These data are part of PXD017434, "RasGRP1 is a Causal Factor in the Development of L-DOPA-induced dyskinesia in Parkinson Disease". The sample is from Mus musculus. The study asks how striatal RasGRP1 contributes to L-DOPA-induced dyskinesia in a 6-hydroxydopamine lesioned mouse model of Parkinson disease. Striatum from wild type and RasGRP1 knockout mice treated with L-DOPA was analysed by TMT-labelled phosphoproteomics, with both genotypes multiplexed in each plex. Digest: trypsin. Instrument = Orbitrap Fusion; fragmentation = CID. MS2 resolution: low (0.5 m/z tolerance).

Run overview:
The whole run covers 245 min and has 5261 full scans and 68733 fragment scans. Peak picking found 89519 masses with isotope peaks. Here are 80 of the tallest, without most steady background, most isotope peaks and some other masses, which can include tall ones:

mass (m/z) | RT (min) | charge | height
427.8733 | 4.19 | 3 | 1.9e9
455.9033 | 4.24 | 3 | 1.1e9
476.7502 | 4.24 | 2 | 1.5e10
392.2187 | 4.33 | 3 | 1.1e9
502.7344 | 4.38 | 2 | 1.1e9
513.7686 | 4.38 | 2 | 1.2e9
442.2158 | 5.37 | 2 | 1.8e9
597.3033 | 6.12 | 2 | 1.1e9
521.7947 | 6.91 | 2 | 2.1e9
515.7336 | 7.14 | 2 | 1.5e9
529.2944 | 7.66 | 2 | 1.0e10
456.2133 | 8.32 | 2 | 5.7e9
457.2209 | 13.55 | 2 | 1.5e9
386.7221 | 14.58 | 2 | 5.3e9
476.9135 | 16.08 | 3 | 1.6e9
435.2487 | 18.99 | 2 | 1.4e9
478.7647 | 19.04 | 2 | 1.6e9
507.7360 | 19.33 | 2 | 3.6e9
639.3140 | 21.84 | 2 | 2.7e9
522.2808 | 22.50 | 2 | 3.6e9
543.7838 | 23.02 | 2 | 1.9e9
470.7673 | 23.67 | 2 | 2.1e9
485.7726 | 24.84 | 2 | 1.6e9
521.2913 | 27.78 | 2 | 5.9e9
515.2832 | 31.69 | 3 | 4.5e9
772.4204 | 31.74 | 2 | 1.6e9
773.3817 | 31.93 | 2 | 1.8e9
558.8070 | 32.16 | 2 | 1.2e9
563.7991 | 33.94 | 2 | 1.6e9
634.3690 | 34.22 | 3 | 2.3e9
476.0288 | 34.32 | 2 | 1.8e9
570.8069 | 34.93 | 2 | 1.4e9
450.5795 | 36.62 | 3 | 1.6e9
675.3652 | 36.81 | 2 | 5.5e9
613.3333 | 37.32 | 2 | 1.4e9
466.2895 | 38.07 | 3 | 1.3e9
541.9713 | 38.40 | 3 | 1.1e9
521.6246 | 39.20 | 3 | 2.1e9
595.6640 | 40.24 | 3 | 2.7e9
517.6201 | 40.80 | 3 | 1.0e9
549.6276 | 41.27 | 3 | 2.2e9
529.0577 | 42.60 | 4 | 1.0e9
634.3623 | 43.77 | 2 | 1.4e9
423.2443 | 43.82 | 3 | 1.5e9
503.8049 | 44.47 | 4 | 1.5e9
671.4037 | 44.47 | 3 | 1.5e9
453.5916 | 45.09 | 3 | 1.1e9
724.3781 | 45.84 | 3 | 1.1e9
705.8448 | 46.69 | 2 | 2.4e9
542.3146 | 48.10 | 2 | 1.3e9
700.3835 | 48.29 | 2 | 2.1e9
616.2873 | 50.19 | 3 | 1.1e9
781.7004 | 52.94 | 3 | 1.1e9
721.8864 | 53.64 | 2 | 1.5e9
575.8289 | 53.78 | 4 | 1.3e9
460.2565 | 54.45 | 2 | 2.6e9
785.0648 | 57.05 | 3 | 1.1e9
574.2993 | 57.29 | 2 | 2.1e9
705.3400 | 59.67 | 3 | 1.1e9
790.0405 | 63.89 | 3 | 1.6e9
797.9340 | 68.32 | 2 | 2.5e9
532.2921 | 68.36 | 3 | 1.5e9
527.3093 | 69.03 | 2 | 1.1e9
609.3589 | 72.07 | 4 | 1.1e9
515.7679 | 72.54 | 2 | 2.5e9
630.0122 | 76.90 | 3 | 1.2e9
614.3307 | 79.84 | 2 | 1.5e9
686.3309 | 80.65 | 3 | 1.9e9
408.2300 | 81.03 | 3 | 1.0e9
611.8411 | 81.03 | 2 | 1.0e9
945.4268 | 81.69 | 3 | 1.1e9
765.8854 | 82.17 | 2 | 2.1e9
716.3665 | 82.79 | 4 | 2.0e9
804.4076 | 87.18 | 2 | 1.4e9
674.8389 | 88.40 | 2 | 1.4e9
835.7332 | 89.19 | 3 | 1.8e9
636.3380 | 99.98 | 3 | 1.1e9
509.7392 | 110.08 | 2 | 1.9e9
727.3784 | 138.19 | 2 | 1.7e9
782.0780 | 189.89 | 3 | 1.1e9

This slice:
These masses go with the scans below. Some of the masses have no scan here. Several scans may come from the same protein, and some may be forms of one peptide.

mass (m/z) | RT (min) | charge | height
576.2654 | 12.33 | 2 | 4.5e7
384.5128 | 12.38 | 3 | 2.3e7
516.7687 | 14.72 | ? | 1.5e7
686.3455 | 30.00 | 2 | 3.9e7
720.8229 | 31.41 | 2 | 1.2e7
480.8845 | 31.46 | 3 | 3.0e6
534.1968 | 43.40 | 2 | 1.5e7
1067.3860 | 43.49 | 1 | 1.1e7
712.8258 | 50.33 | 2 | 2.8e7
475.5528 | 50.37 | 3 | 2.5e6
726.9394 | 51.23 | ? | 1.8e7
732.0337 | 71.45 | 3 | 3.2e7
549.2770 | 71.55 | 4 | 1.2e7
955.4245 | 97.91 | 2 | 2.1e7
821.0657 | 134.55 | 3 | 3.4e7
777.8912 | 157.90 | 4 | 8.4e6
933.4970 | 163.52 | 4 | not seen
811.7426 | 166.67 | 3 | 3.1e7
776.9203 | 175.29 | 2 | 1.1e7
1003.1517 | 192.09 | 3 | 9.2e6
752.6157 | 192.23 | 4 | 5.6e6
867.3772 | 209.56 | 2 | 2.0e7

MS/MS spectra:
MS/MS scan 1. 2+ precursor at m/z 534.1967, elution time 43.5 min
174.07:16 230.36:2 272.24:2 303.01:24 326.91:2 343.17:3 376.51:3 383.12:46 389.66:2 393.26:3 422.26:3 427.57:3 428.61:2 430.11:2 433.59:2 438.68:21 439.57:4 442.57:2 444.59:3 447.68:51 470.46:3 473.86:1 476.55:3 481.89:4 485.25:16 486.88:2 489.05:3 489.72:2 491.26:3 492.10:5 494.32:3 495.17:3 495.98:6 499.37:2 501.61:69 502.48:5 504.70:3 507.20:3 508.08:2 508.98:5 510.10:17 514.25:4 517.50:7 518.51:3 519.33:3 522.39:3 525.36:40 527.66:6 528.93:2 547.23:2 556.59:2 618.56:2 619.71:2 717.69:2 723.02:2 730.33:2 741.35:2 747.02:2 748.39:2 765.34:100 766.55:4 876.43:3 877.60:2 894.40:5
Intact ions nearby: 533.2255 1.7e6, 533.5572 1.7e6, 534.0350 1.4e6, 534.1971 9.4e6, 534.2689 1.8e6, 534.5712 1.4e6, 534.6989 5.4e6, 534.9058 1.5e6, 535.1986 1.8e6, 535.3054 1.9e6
Match: (+42.01)-MEPDNS(+79.97)PR [90%]
Peak identities: {"174.07": "b1", "272.24": "y2", "303.01": "b2", "383.12": "y6²⁺", "422.26": "y3-NH3", "438.68": "y7-H2O²⁺", "447.68": "y7²⁺", "485.25": "precursor-H3PO4²⁺", "525.36": "precursor-H2O²⁺", "748.39": "y6-NH3", "765.34": "y6", "894.40": "y7"}

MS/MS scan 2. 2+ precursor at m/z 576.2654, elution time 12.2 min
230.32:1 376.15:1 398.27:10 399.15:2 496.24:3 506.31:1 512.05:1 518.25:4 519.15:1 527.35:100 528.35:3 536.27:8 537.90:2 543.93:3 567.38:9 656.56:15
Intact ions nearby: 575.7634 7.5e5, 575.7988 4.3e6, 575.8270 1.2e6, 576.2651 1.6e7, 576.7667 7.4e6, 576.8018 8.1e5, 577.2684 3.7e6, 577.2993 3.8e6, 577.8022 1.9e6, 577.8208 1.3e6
Match: (+229.16)-VS(+79.97)PC(+57.02)HSR [85%]
Peak identities: {"398.27": "b2-H3PO4", "496.24": "b2", "527.35": "precursor-H3PO4²⁺", "567.38": "precursor-H2O²⁺", "656.56": "y5"}

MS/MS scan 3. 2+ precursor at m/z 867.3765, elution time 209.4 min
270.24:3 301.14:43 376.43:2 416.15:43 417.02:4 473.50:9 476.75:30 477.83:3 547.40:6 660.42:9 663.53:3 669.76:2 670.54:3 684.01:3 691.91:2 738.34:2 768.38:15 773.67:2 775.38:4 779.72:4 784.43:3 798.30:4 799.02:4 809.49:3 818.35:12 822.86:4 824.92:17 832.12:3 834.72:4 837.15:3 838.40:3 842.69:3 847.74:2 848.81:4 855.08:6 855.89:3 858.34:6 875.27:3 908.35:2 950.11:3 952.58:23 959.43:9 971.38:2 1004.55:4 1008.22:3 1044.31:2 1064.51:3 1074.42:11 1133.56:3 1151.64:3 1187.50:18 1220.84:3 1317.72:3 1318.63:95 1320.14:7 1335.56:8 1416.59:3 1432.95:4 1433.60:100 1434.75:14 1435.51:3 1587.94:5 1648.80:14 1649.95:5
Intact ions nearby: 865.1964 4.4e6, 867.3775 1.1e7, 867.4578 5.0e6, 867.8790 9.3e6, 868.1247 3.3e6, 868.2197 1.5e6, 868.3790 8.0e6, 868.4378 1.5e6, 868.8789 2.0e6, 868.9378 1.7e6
Match: (+229.16)-MFGS(+79.97)NLDLMDPGQ [99%]
Peak identities: {"301.14": "y3", "416.15": "y4", "417.02": "y4 isotope", "660.42": "y6", "775.38": "y7", "858.34": "precursor-H2O²⁺", "959.43": "b6", "1074.42": "b7", "1187.50": "b8", "1318.63": "b9", "1335.56": "b10-H3PO4", "1416.59": "b10-NH3", "1433.60": "b10", "1434.75": "b10 isotope"}

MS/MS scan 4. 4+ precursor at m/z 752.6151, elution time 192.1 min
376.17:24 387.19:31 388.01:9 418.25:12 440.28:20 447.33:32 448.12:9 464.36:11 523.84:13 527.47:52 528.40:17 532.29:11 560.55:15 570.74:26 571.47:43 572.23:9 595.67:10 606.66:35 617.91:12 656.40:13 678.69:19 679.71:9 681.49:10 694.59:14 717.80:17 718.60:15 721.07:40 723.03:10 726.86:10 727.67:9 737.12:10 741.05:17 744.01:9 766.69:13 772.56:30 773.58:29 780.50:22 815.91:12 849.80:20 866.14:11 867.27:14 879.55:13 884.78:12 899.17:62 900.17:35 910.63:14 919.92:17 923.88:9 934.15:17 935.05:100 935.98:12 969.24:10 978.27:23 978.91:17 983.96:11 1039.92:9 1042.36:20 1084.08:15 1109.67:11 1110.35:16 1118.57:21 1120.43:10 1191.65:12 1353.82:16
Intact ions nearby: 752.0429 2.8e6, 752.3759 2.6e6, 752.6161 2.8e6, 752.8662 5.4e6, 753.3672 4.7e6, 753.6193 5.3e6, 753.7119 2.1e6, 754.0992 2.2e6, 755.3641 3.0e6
Match: (+229.16)-AGSEEC(+57.02)VFY(+79.97)TDEVASPLAPDLAK(+229.16) [60%]; else (+229.16)-AGS(+79.97)EEC(+57.02)VFYTDEVASPLAPDLAK(+229.16) [20%]; else (+229.16)-AGSEEC(+57.02)VFYT(+79.97)DEVASPLAPDLAK(+229.16) [5%]
The doubt is over which residue is modified.
Peak identities for the first candidate: {"376.17": "y1", "387.19": "y5²⁺", "447.33": "y2", "527.47": "y8²⁺", "560.55": "y3", "606.66": "y10²⁺", "772.56": "y5", "899.17": "b13²⁺", "978.27": "b15²⁺", "1109.67": "b8 or b18-H2O²⁺", "1118.57": "b18²⁺"}

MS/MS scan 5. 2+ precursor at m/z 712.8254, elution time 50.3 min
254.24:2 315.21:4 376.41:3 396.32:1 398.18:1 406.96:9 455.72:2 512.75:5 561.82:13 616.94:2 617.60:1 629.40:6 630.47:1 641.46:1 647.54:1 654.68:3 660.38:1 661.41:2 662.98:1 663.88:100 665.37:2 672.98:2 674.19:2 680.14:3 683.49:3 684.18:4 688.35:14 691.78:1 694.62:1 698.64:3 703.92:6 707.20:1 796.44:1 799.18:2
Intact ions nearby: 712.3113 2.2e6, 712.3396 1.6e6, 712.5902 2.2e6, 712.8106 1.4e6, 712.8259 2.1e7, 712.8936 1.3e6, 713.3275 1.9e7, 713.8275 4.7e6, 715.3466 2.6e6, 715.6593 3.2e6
Match: (+42.01)-MEPDNS(+79.97)PRK(+229.16) [99%]
Peak identities: {"376.41": "y1", "406.96": "y5-H3PO4²⁺", "561.82": "y7²⁺", "663.88": "precursor-H3PO4²⁺", "698.64": "y4-H3PO4", "703.92": "precursor-H2O²⁺"}

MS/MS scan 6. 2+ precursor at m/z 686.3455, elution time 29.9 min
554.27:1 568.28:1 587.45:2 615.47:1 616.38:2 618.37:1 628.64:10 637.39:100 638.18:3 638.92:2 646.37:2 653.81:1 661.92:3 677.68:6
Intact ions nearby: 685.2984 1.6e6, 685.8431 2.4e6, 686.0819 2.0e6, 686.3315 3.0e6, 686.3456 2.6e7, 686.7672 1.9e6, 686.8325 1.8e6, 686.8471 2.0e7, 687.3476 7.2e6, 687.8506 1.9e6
Match: (+229.16)-RLS(+79.97)TEEATR [30%]; else (+229.16)-RLSTEEAT(+79.97)R [20%]; else (+229.16)-RLST(+79.97)EEATR [10%]
The doubt is over which residue is modified.
Peak identities for the first candidate: {"568.28": "b3-H3PO4", "637.39": "precursor-H3PO4²⁺"}

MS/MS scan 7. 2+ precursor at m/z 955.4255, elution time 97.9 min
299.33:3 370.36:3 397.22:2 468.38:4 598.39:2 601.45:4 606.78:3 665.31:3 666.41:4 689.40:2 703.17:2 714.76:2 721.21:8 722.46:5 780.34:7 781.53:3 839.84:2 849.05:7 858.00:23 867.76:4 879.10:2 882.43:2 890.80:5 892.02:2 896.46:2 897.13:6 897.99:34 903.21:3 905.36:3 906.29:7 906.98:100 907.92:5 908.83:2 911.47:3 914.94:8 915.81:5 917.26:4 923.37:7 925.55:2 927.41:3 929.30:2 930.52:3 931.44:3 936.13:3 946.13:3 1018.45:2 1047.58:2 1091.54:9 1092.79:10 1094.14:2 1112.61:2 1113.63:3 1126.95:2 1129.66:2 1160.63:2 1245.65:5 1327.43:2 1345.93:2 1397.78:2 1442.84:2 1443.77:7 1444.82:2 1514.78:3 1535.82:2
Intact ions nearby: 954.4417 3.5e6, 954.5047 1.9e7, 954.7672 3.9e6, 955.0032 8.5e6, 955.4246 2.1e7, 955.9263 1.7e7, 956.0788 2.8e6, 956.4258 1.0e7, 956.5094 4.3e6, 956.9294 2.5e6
Match: (+229.16)-S(+79.97)APSS(+79.97)PTLDC(+57.02)EK(+229.16) [85%]; else (+229.16)-S(+79.97)APS(+79.97)SPTLDC(+57.02)EK(+229.16) [10%]
The doubt is over which residue is modified.
Peak identities for the first candidate: {"370.36": "b2-H3PO4", "665.31": "y3", "721.21": "b5-H3PO4", "780.34": "y4", "781.53": "y4 isotope", "1091.54": "y7", "1160.63": "y8-H3PO4"}

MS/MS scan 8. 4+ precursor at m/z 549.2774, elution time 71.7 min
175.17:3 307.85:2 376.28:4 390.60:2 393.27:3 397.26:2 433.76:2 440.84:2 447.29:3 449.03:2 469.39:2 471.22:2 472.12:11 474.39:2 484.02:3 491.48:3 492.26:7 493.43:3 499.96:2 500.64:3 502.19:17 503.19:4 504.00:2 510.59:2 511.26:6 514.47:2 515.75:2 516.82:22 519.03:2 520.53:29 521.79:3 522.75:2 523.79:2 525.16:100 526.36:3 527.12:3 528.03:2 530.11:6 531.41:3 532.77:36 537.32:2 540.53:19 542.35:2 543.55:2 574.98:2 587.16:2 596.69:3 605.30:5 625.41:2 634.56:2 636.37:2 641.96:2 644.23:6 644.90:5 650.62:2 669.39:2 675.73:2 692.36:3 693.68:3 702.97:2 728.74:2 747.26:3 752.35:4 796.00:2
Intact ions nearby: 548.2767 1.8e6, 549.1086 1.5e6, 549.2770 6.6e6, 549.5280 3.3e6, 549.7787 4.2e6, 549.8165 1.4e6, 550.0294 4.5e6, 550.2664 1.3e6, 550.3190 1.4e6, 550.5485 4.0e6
Match: (+229.16)-YVLSSQHRPDIS(+79.97)PTER [98%]
Peak identities: {"175.17": "y1", "393.27": "b1", "492.26": "b2", "502.19": "y4", "503.19": "y4 isotope", "525.16": "precursor-H3PO4⁴⁺", "532.77": "b12-H3PO4³⁺", "605.30": "b3", "644.23": "y10²⁺", "692.36": "b4", "702.97": "y12-H3PO4²⁺"}

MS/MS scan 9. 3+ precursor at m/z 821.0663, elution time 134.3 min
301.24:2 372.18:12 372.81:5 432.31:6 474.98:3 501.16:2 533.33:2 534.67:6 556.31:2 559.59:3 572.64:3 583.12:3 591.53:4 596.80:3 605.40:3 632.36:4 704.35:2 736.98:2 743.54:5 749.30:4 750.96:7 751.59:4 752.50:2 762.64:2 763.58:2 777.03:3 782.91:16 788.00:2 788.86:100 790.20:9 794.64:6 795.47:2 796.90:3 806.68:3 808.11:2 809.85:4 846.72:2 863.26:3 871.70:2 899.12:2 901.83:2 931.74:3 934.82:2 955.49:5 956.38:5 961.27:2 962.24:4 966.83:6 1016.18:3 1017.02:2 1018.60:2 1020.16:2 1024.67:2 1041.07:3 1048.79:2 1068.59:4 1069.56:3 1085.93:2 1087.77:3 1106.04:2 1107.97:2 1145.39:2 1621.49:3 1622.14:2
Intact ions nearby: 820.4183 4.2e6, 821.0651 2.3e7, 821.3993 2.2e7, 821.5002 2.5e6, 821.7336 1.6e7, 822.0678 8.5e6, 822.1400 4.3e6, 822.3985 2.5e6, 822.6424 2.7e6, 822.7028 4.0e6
Match: (+229.16)-SDS(+79.97)C(+57.02)SDFTAILPDK(+229.16)PNR [65%]; else (+229.16)-S(+79.97)DSC(+57.02)SDFTAILPDK(+229.16)PNR [15%]; else (+229.16)-SDSC(+57.02)S(+79.97)DFTAILPDK(+229.16)PNR [15%]
The doubt is over which residue is modified.
Peak identities for the first candidate: {"372.18": "y4²⁺", "432.31": "b2", "556.31": "b8-H3PO4²⁺", "605.40": "b8²⁺", "743.54": "y4", "750.96": "y11²⁺", "788.86": "precursor-H3PO4³⁺", "863.26": "b6-H3PO4", "955.49": "y6", "961.27": "b6", "1068.59": "y7", "1069.56": "y7 isotope"}

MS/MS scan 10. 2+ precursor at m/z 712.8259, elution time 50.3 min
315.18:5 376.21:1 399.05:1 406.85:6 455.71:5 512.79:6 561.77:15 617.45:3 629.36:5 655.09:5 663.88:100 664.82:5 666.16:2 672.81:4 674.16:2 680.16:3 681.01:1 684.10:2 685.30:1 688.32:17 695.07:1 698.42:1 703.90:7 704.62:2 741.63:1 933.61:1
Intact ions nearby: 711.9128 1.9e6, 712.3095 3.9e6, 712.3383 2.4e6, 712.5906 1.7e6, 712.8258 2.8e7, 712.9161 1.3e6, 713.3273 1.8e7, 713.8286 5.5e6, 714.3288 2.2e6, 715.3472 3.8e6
Match: (+42.01)-MEPDNS(+79.97)PRK(+229.16) [99%]
Peak identities: {"406.85": "y5-H3PO4²⁺", "455.71": "y5²⁺", "512.79": "y7-H3PO4²⁺", "561.77": "y7²⁺", "617.45": "y8-H2O²⁺", "663.88": "precursor-H3PO4²⁺", "703.90": "precursor-H2O²⁺"}

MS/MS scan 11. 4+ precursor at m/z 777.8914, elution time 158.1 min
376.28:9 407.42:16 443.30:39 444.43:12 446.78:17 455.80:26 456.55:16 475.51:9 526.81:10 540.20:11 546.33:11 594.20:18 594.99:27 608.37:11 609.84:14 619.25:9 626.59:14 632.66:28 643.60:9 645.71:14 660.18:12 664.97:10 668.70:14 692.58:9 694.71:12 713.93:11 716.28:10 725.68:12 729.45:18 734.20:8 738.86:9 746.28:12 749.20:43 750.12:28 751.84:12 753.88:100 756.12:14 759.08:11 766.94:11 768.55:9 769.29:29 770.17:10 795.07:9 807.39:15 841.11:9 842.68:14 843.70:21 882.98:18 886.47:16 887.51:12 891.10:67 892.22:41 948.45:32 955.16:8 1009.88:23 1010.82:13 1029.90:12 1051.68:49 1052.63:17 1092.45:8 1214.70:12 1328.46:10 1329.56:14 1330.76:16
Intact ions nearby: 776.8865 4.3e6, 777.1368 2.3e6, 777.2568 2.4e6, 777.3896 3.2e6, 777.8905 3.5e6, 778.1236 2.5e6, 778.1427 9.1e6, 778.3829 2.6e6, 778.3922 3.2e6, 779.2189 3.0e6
Match: (+229.16)-NVPPGLDEYNPFSDSRT(+79.97)PPPGSVK(+229.16) [75%]; else (+229.16)-NVPPGLDEYNPFSDS(+79.97)RTPPPGSVK(+229.16) [15%]; else (+229.16)-NVPPGLDEYNPFS(+79.97)DSRTPPPGSVK(+229.16) [5%]
The doubt is over which residue is modified.
Peak identities for the first candidate: {"376.28": "y1", "407.42": "y6²⁺", "443.30": "b2", "444.43": "b2 isotope", "455.80": "y7²⁺", "475.51": "y2", "540.20": "b3", "546.33": "y8²⁺", "716.28": "y5", "753.88": "precursor-H3PO4⁴⁺", "769.29": "y12²⁺", "807.39": "b6", "842.68": "y13²⁺", "891.10": "y14²⁺", "948.45": "y15²⁺", "1009.88": "b16²⁺", "1029.90": "y16²⁺", "1051.68": "b8", "1052.63": "b8 isotope", "1214.70": "b9"}

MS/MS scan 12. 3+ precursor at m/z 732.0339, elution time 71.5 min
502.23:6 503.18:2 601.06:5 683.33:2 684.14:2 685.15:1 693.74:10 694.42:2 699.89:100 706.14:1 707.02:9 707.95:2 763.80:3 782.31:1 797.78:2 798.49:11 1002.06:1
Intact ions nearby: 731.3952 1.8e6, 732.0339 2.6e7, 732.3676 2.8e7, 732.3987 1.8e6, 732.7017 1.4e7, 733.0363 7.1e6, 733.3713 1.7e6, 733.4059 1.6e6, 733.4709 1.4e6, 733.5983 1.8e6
Match: (+229.16)-YVLSSQHRPDIS(+79.97)PTER [90%]
Peak identities: {"502.23": "y4", "503.18": "y4 isotope", "601.06": "b8²⁺", "684.14": "y6-H3PO4", "685.15": "y6-H3PO4 isotope", "707.02": "b10²⁺", "763.80": "b11²⁺", "797.78": "b12-H3PO4²⁺"}

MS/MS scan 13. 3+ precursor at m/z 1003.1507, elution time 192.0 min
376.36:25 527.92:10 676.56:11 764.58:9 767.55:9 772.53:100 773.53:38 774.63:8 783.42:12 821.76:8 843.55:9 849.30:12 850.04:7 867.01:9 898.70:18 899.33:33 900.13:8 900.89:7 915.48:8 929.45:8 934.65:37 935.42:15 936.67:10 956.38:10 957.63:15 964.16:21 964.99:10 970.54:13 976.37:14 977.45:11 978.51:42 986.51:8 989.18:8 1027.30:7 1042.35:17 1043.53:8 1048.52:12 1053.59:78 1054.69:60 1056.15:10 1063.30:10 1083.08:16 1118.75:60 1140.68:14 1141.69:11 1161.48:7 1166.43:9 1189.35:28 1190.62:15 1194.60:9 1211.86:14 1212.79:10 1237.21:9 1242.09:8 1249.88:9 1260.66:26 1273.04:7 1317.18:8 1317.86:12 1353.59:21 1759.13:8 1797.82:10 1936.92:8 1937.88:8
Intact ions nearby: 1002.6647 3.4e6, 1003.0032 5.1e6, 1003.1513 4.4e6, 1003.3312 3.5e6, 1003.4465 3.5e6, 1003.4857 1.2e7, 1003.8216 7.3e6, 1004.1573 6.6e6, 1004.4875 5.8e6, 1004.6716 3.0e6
Match: (+229.16)-AGS(+79.97)EEC(+57.02)VFYTDEVASPLAPDLAK(+229.16) [99%]
Peak identities: {"376.36": "y1", "772.53": "y5", "773.53": "y5 isotope", "783.42": "b5", "843.55": "y6", "849.30": "b12²⁺", "850.04": "b13-H3PO4²⁺", "899.33": "b13²⁺", "934.65": "b14²⁺", "956.38": "y7", "970.54": "precursor-H3PO4³⁺", "1042.35": "b7", "1043.53": "b7 isotope", "1053.59": "y8", "1054.69": "y8 isotope", "1083.08": "b17²⁺", "1118.75": "b18²⁺", "1140.68": "y9", "1141.69": "y9 isotope", "1161.48": "a8", "1189.35": "b8", "1194.60": "y10-NH3", "1211.86": "y10", "1212.79": "y10 isotope", "1242.09": "y20²⁺"}

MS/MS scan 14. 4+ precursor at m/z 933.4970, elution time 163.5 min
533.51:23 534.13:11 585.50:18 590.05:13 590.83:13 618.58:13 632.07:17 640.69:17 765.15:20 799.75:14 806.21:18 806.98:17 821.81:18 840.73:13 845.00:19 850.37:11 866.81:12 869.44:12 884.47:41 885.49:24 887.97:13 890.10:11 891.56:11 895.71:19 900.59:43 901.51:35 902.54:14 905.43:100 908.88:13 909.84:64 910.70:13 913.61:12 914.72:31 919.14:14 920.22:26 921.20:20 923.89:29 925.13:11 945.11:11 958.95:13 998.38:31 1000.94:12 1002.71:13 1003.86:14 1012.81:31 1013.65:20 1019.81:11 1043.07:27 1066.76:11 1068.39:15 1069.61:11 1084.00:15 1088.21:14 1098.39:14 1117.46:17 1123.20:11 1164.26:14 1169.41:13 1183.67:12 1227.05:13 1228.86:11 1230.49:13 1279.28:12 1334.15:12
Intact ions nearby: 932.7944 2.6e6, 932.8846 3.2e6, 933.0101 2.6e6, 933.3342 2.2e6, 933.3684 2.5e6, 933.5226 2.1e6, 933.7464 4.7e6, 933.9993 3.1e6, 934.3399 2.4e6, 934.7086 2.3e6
Match: (+229.16)-RPTPATLVLTSDQSS(+79.97)PEIDEDRIPNSLLK(+229.16) [60%]; else (+229.16)-RPTPATLVLTSDQS(+79.97)SPEIDEDRIPNSLLK(+229.16) [15%]; else (+229.16)-RPTPATLVLTS(+79.97)DQSSPEIDEDRIPNSLLK(+229.16) [10%]
The doubt is over which residue is modified.
Peak identities for the first candidate: {"533.51": "b8²⁺", "585.50": "y8²⁺ or y3-NH3", "590.05": "b9²⁺", "640.69": "b10²⁺", "765.15": "y11²⁺", "900.59": "y6", "1012.81": "y16-H3PO4²⁺", "1334.15": "y21²⁺ or y22-H3PO4²⁺"}

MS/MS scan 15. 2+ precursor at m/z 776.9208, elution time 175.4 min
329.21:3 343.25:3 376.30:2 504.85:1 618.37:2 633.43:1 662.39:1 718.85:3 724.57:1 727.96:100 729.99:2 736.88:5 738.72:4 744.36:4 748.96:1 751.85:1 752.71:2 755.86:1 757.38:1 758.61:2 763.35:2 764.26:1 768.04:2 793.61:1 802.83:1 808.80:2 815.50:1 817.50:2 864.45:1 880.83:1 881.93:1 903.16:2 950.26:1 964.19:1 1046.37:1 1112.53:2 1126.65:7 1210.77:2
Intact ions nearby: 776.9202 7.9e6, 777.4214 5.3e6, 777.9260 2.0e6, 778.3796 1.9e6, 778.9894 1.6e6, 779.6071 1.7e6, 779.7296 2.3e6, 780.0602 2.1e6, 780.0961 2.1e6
Match: (+229.16)-LPYLVELS(+79.97)PGR [25%]
Peak identities: {"329.21": "y3", "343.25": "b1", "727.96": "precursor-H3PO4²⁺", "768.04": "precursor-H2O²⁺", "1112.53": "y10-H3PO4", "1126.65": "b8-H3PO4", "1210.77": "y10"}

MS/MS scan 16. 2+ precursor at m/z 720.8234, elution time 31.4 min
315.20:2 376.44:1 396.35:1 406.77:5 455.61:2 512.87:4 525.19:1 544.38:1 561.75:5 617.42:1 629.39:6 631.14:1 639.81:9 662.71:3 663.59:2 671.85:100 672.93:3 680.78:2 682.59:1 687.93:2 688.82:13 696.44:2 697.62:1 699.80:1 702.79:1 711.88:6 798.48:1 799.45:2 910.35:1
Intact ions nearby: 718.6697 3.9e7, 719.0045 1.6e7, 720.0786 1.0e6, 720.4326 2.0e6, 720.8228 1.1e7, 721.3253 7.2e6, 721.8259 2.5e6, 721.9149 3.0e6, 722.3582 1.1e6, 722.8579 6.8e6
Match: (+42.01)-M(+15.99)EPDNS(+79.97)PRK(+229.16) [98%]
Peak identities: {"406.77": "y5-H3PO4²⁺", "512.87": "y7-H3PO4²⁺", "561.75": "y7²⁺", "629.39": "y3", "671.85": "precursor-H3PO4²⁺", "711.88": "precursor-H2O²⁺"}

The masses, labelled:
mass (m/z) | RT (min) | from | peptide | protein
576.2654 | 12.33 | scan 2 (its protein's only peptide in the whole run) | (+229.16)-VS(+79.97)PC(+57.02)HSR | Kazn (rests on one peptide)
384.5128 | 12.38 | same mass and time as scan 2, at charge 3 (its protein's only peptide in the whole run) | (+229.16)-VS(+79.97)PC(+57.02)HSR | Kazn (rests on one peptide)
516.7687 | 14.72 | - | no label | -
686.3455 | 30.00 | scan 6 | (+229.16)-RLS(+79.97)TEEATR (only a guess) | Rgs8, if the peptide is right
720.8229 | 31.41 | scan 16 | (+42.01)-M(+15.99)EPDNS(+79.97)PRK(+229.16) | Ppp1r1a
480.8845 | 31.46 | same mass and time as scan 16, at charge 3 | (+42.01)-M(+15.99)EPDNS(+79.97)PRK(+229.16) | Ppp1r1a
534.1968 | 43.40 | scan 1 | (+42.01)-MEPDNS(+79.97)PR | Ppp1r1a
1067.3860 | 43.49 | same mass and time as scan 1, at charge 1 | (+42.01)-MEPDNS(+79.97)PR | Ppp1r1a
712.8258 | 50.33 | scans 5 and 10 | (+42.01)-MEPDNS(+79.97)PRK(+229.16) | Ppp1r1a
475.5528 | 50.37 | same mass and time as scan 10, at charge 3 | (+42.01)-MEPDNS(+79.97)PRK(+229.16) | Ppp1r1a
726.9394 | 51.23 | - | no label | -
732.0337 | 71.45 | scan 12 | (+229.16)-YVLSSQHRPDIS(+79.97)PTER | Afdn
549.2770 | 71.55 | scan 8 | (+229.16)-YVLSSQHRPDIS(+79.97)PTER | Afdn
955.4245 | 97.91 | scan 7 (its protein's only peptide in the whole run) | (+229.16)-S(+79.97)APSS(+79.97)PTLDC(+57.02)EK(+229.16) (site uncertain) | Ndel1 (rests on one peptide)
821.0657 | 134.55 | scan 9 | (+229.16)-SDS(+79.97)C(+57.02)SDFTAILPDK(+229.16)PNR (site uncertain) | Rgs8
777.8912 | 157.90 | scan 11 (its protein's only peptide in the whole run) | (+229.16)-NVPPGLDEYNPFSDSRT(+79.97)PPPGSVK(+229.16) (site uncertain) | Scamp1 (rests on one peptide)
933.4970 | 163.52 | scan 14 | (+229.16)-RPTPATLVLTSDQSS(+79.97)PEIDEDRIPNSLLK(+229.16) (site uncertain) | Ppp1r1a
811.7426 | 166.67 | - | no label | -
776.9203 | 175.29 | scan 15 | (+229.16)-LPYLVELS(+79.97)PGR (only a guess) | Afdn, if the peptide is right
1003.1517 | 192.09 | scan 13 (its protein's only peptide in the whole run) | (+229.16)-AGS(+79.97)EEC(+57.02)VFYTDEVASPLAPDLAK(+229.16) | Mtss2 (rests on one peptide)
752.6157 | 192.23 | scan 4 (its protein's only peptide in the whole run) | (+229.16)-AGSEEC(+57.02)VFY(+79.97)TDEVASPLAPDLAK(+229.16) (site uncertain) | Mtss2 (rests on one peptide)
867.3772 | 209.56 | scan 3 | (+229.16)-MFGS(+79.97)NLDLMDPGQ | Prkar2a

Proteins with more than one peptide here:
- Scans 1, 5, 10, 14 and 16: 3 peptides of Protein phosphatase 1 regulatory subunit 1A (Ppp1r1a, Q9ERT9). These scans cover residues 1-9 and 33-61 of its 171 residues.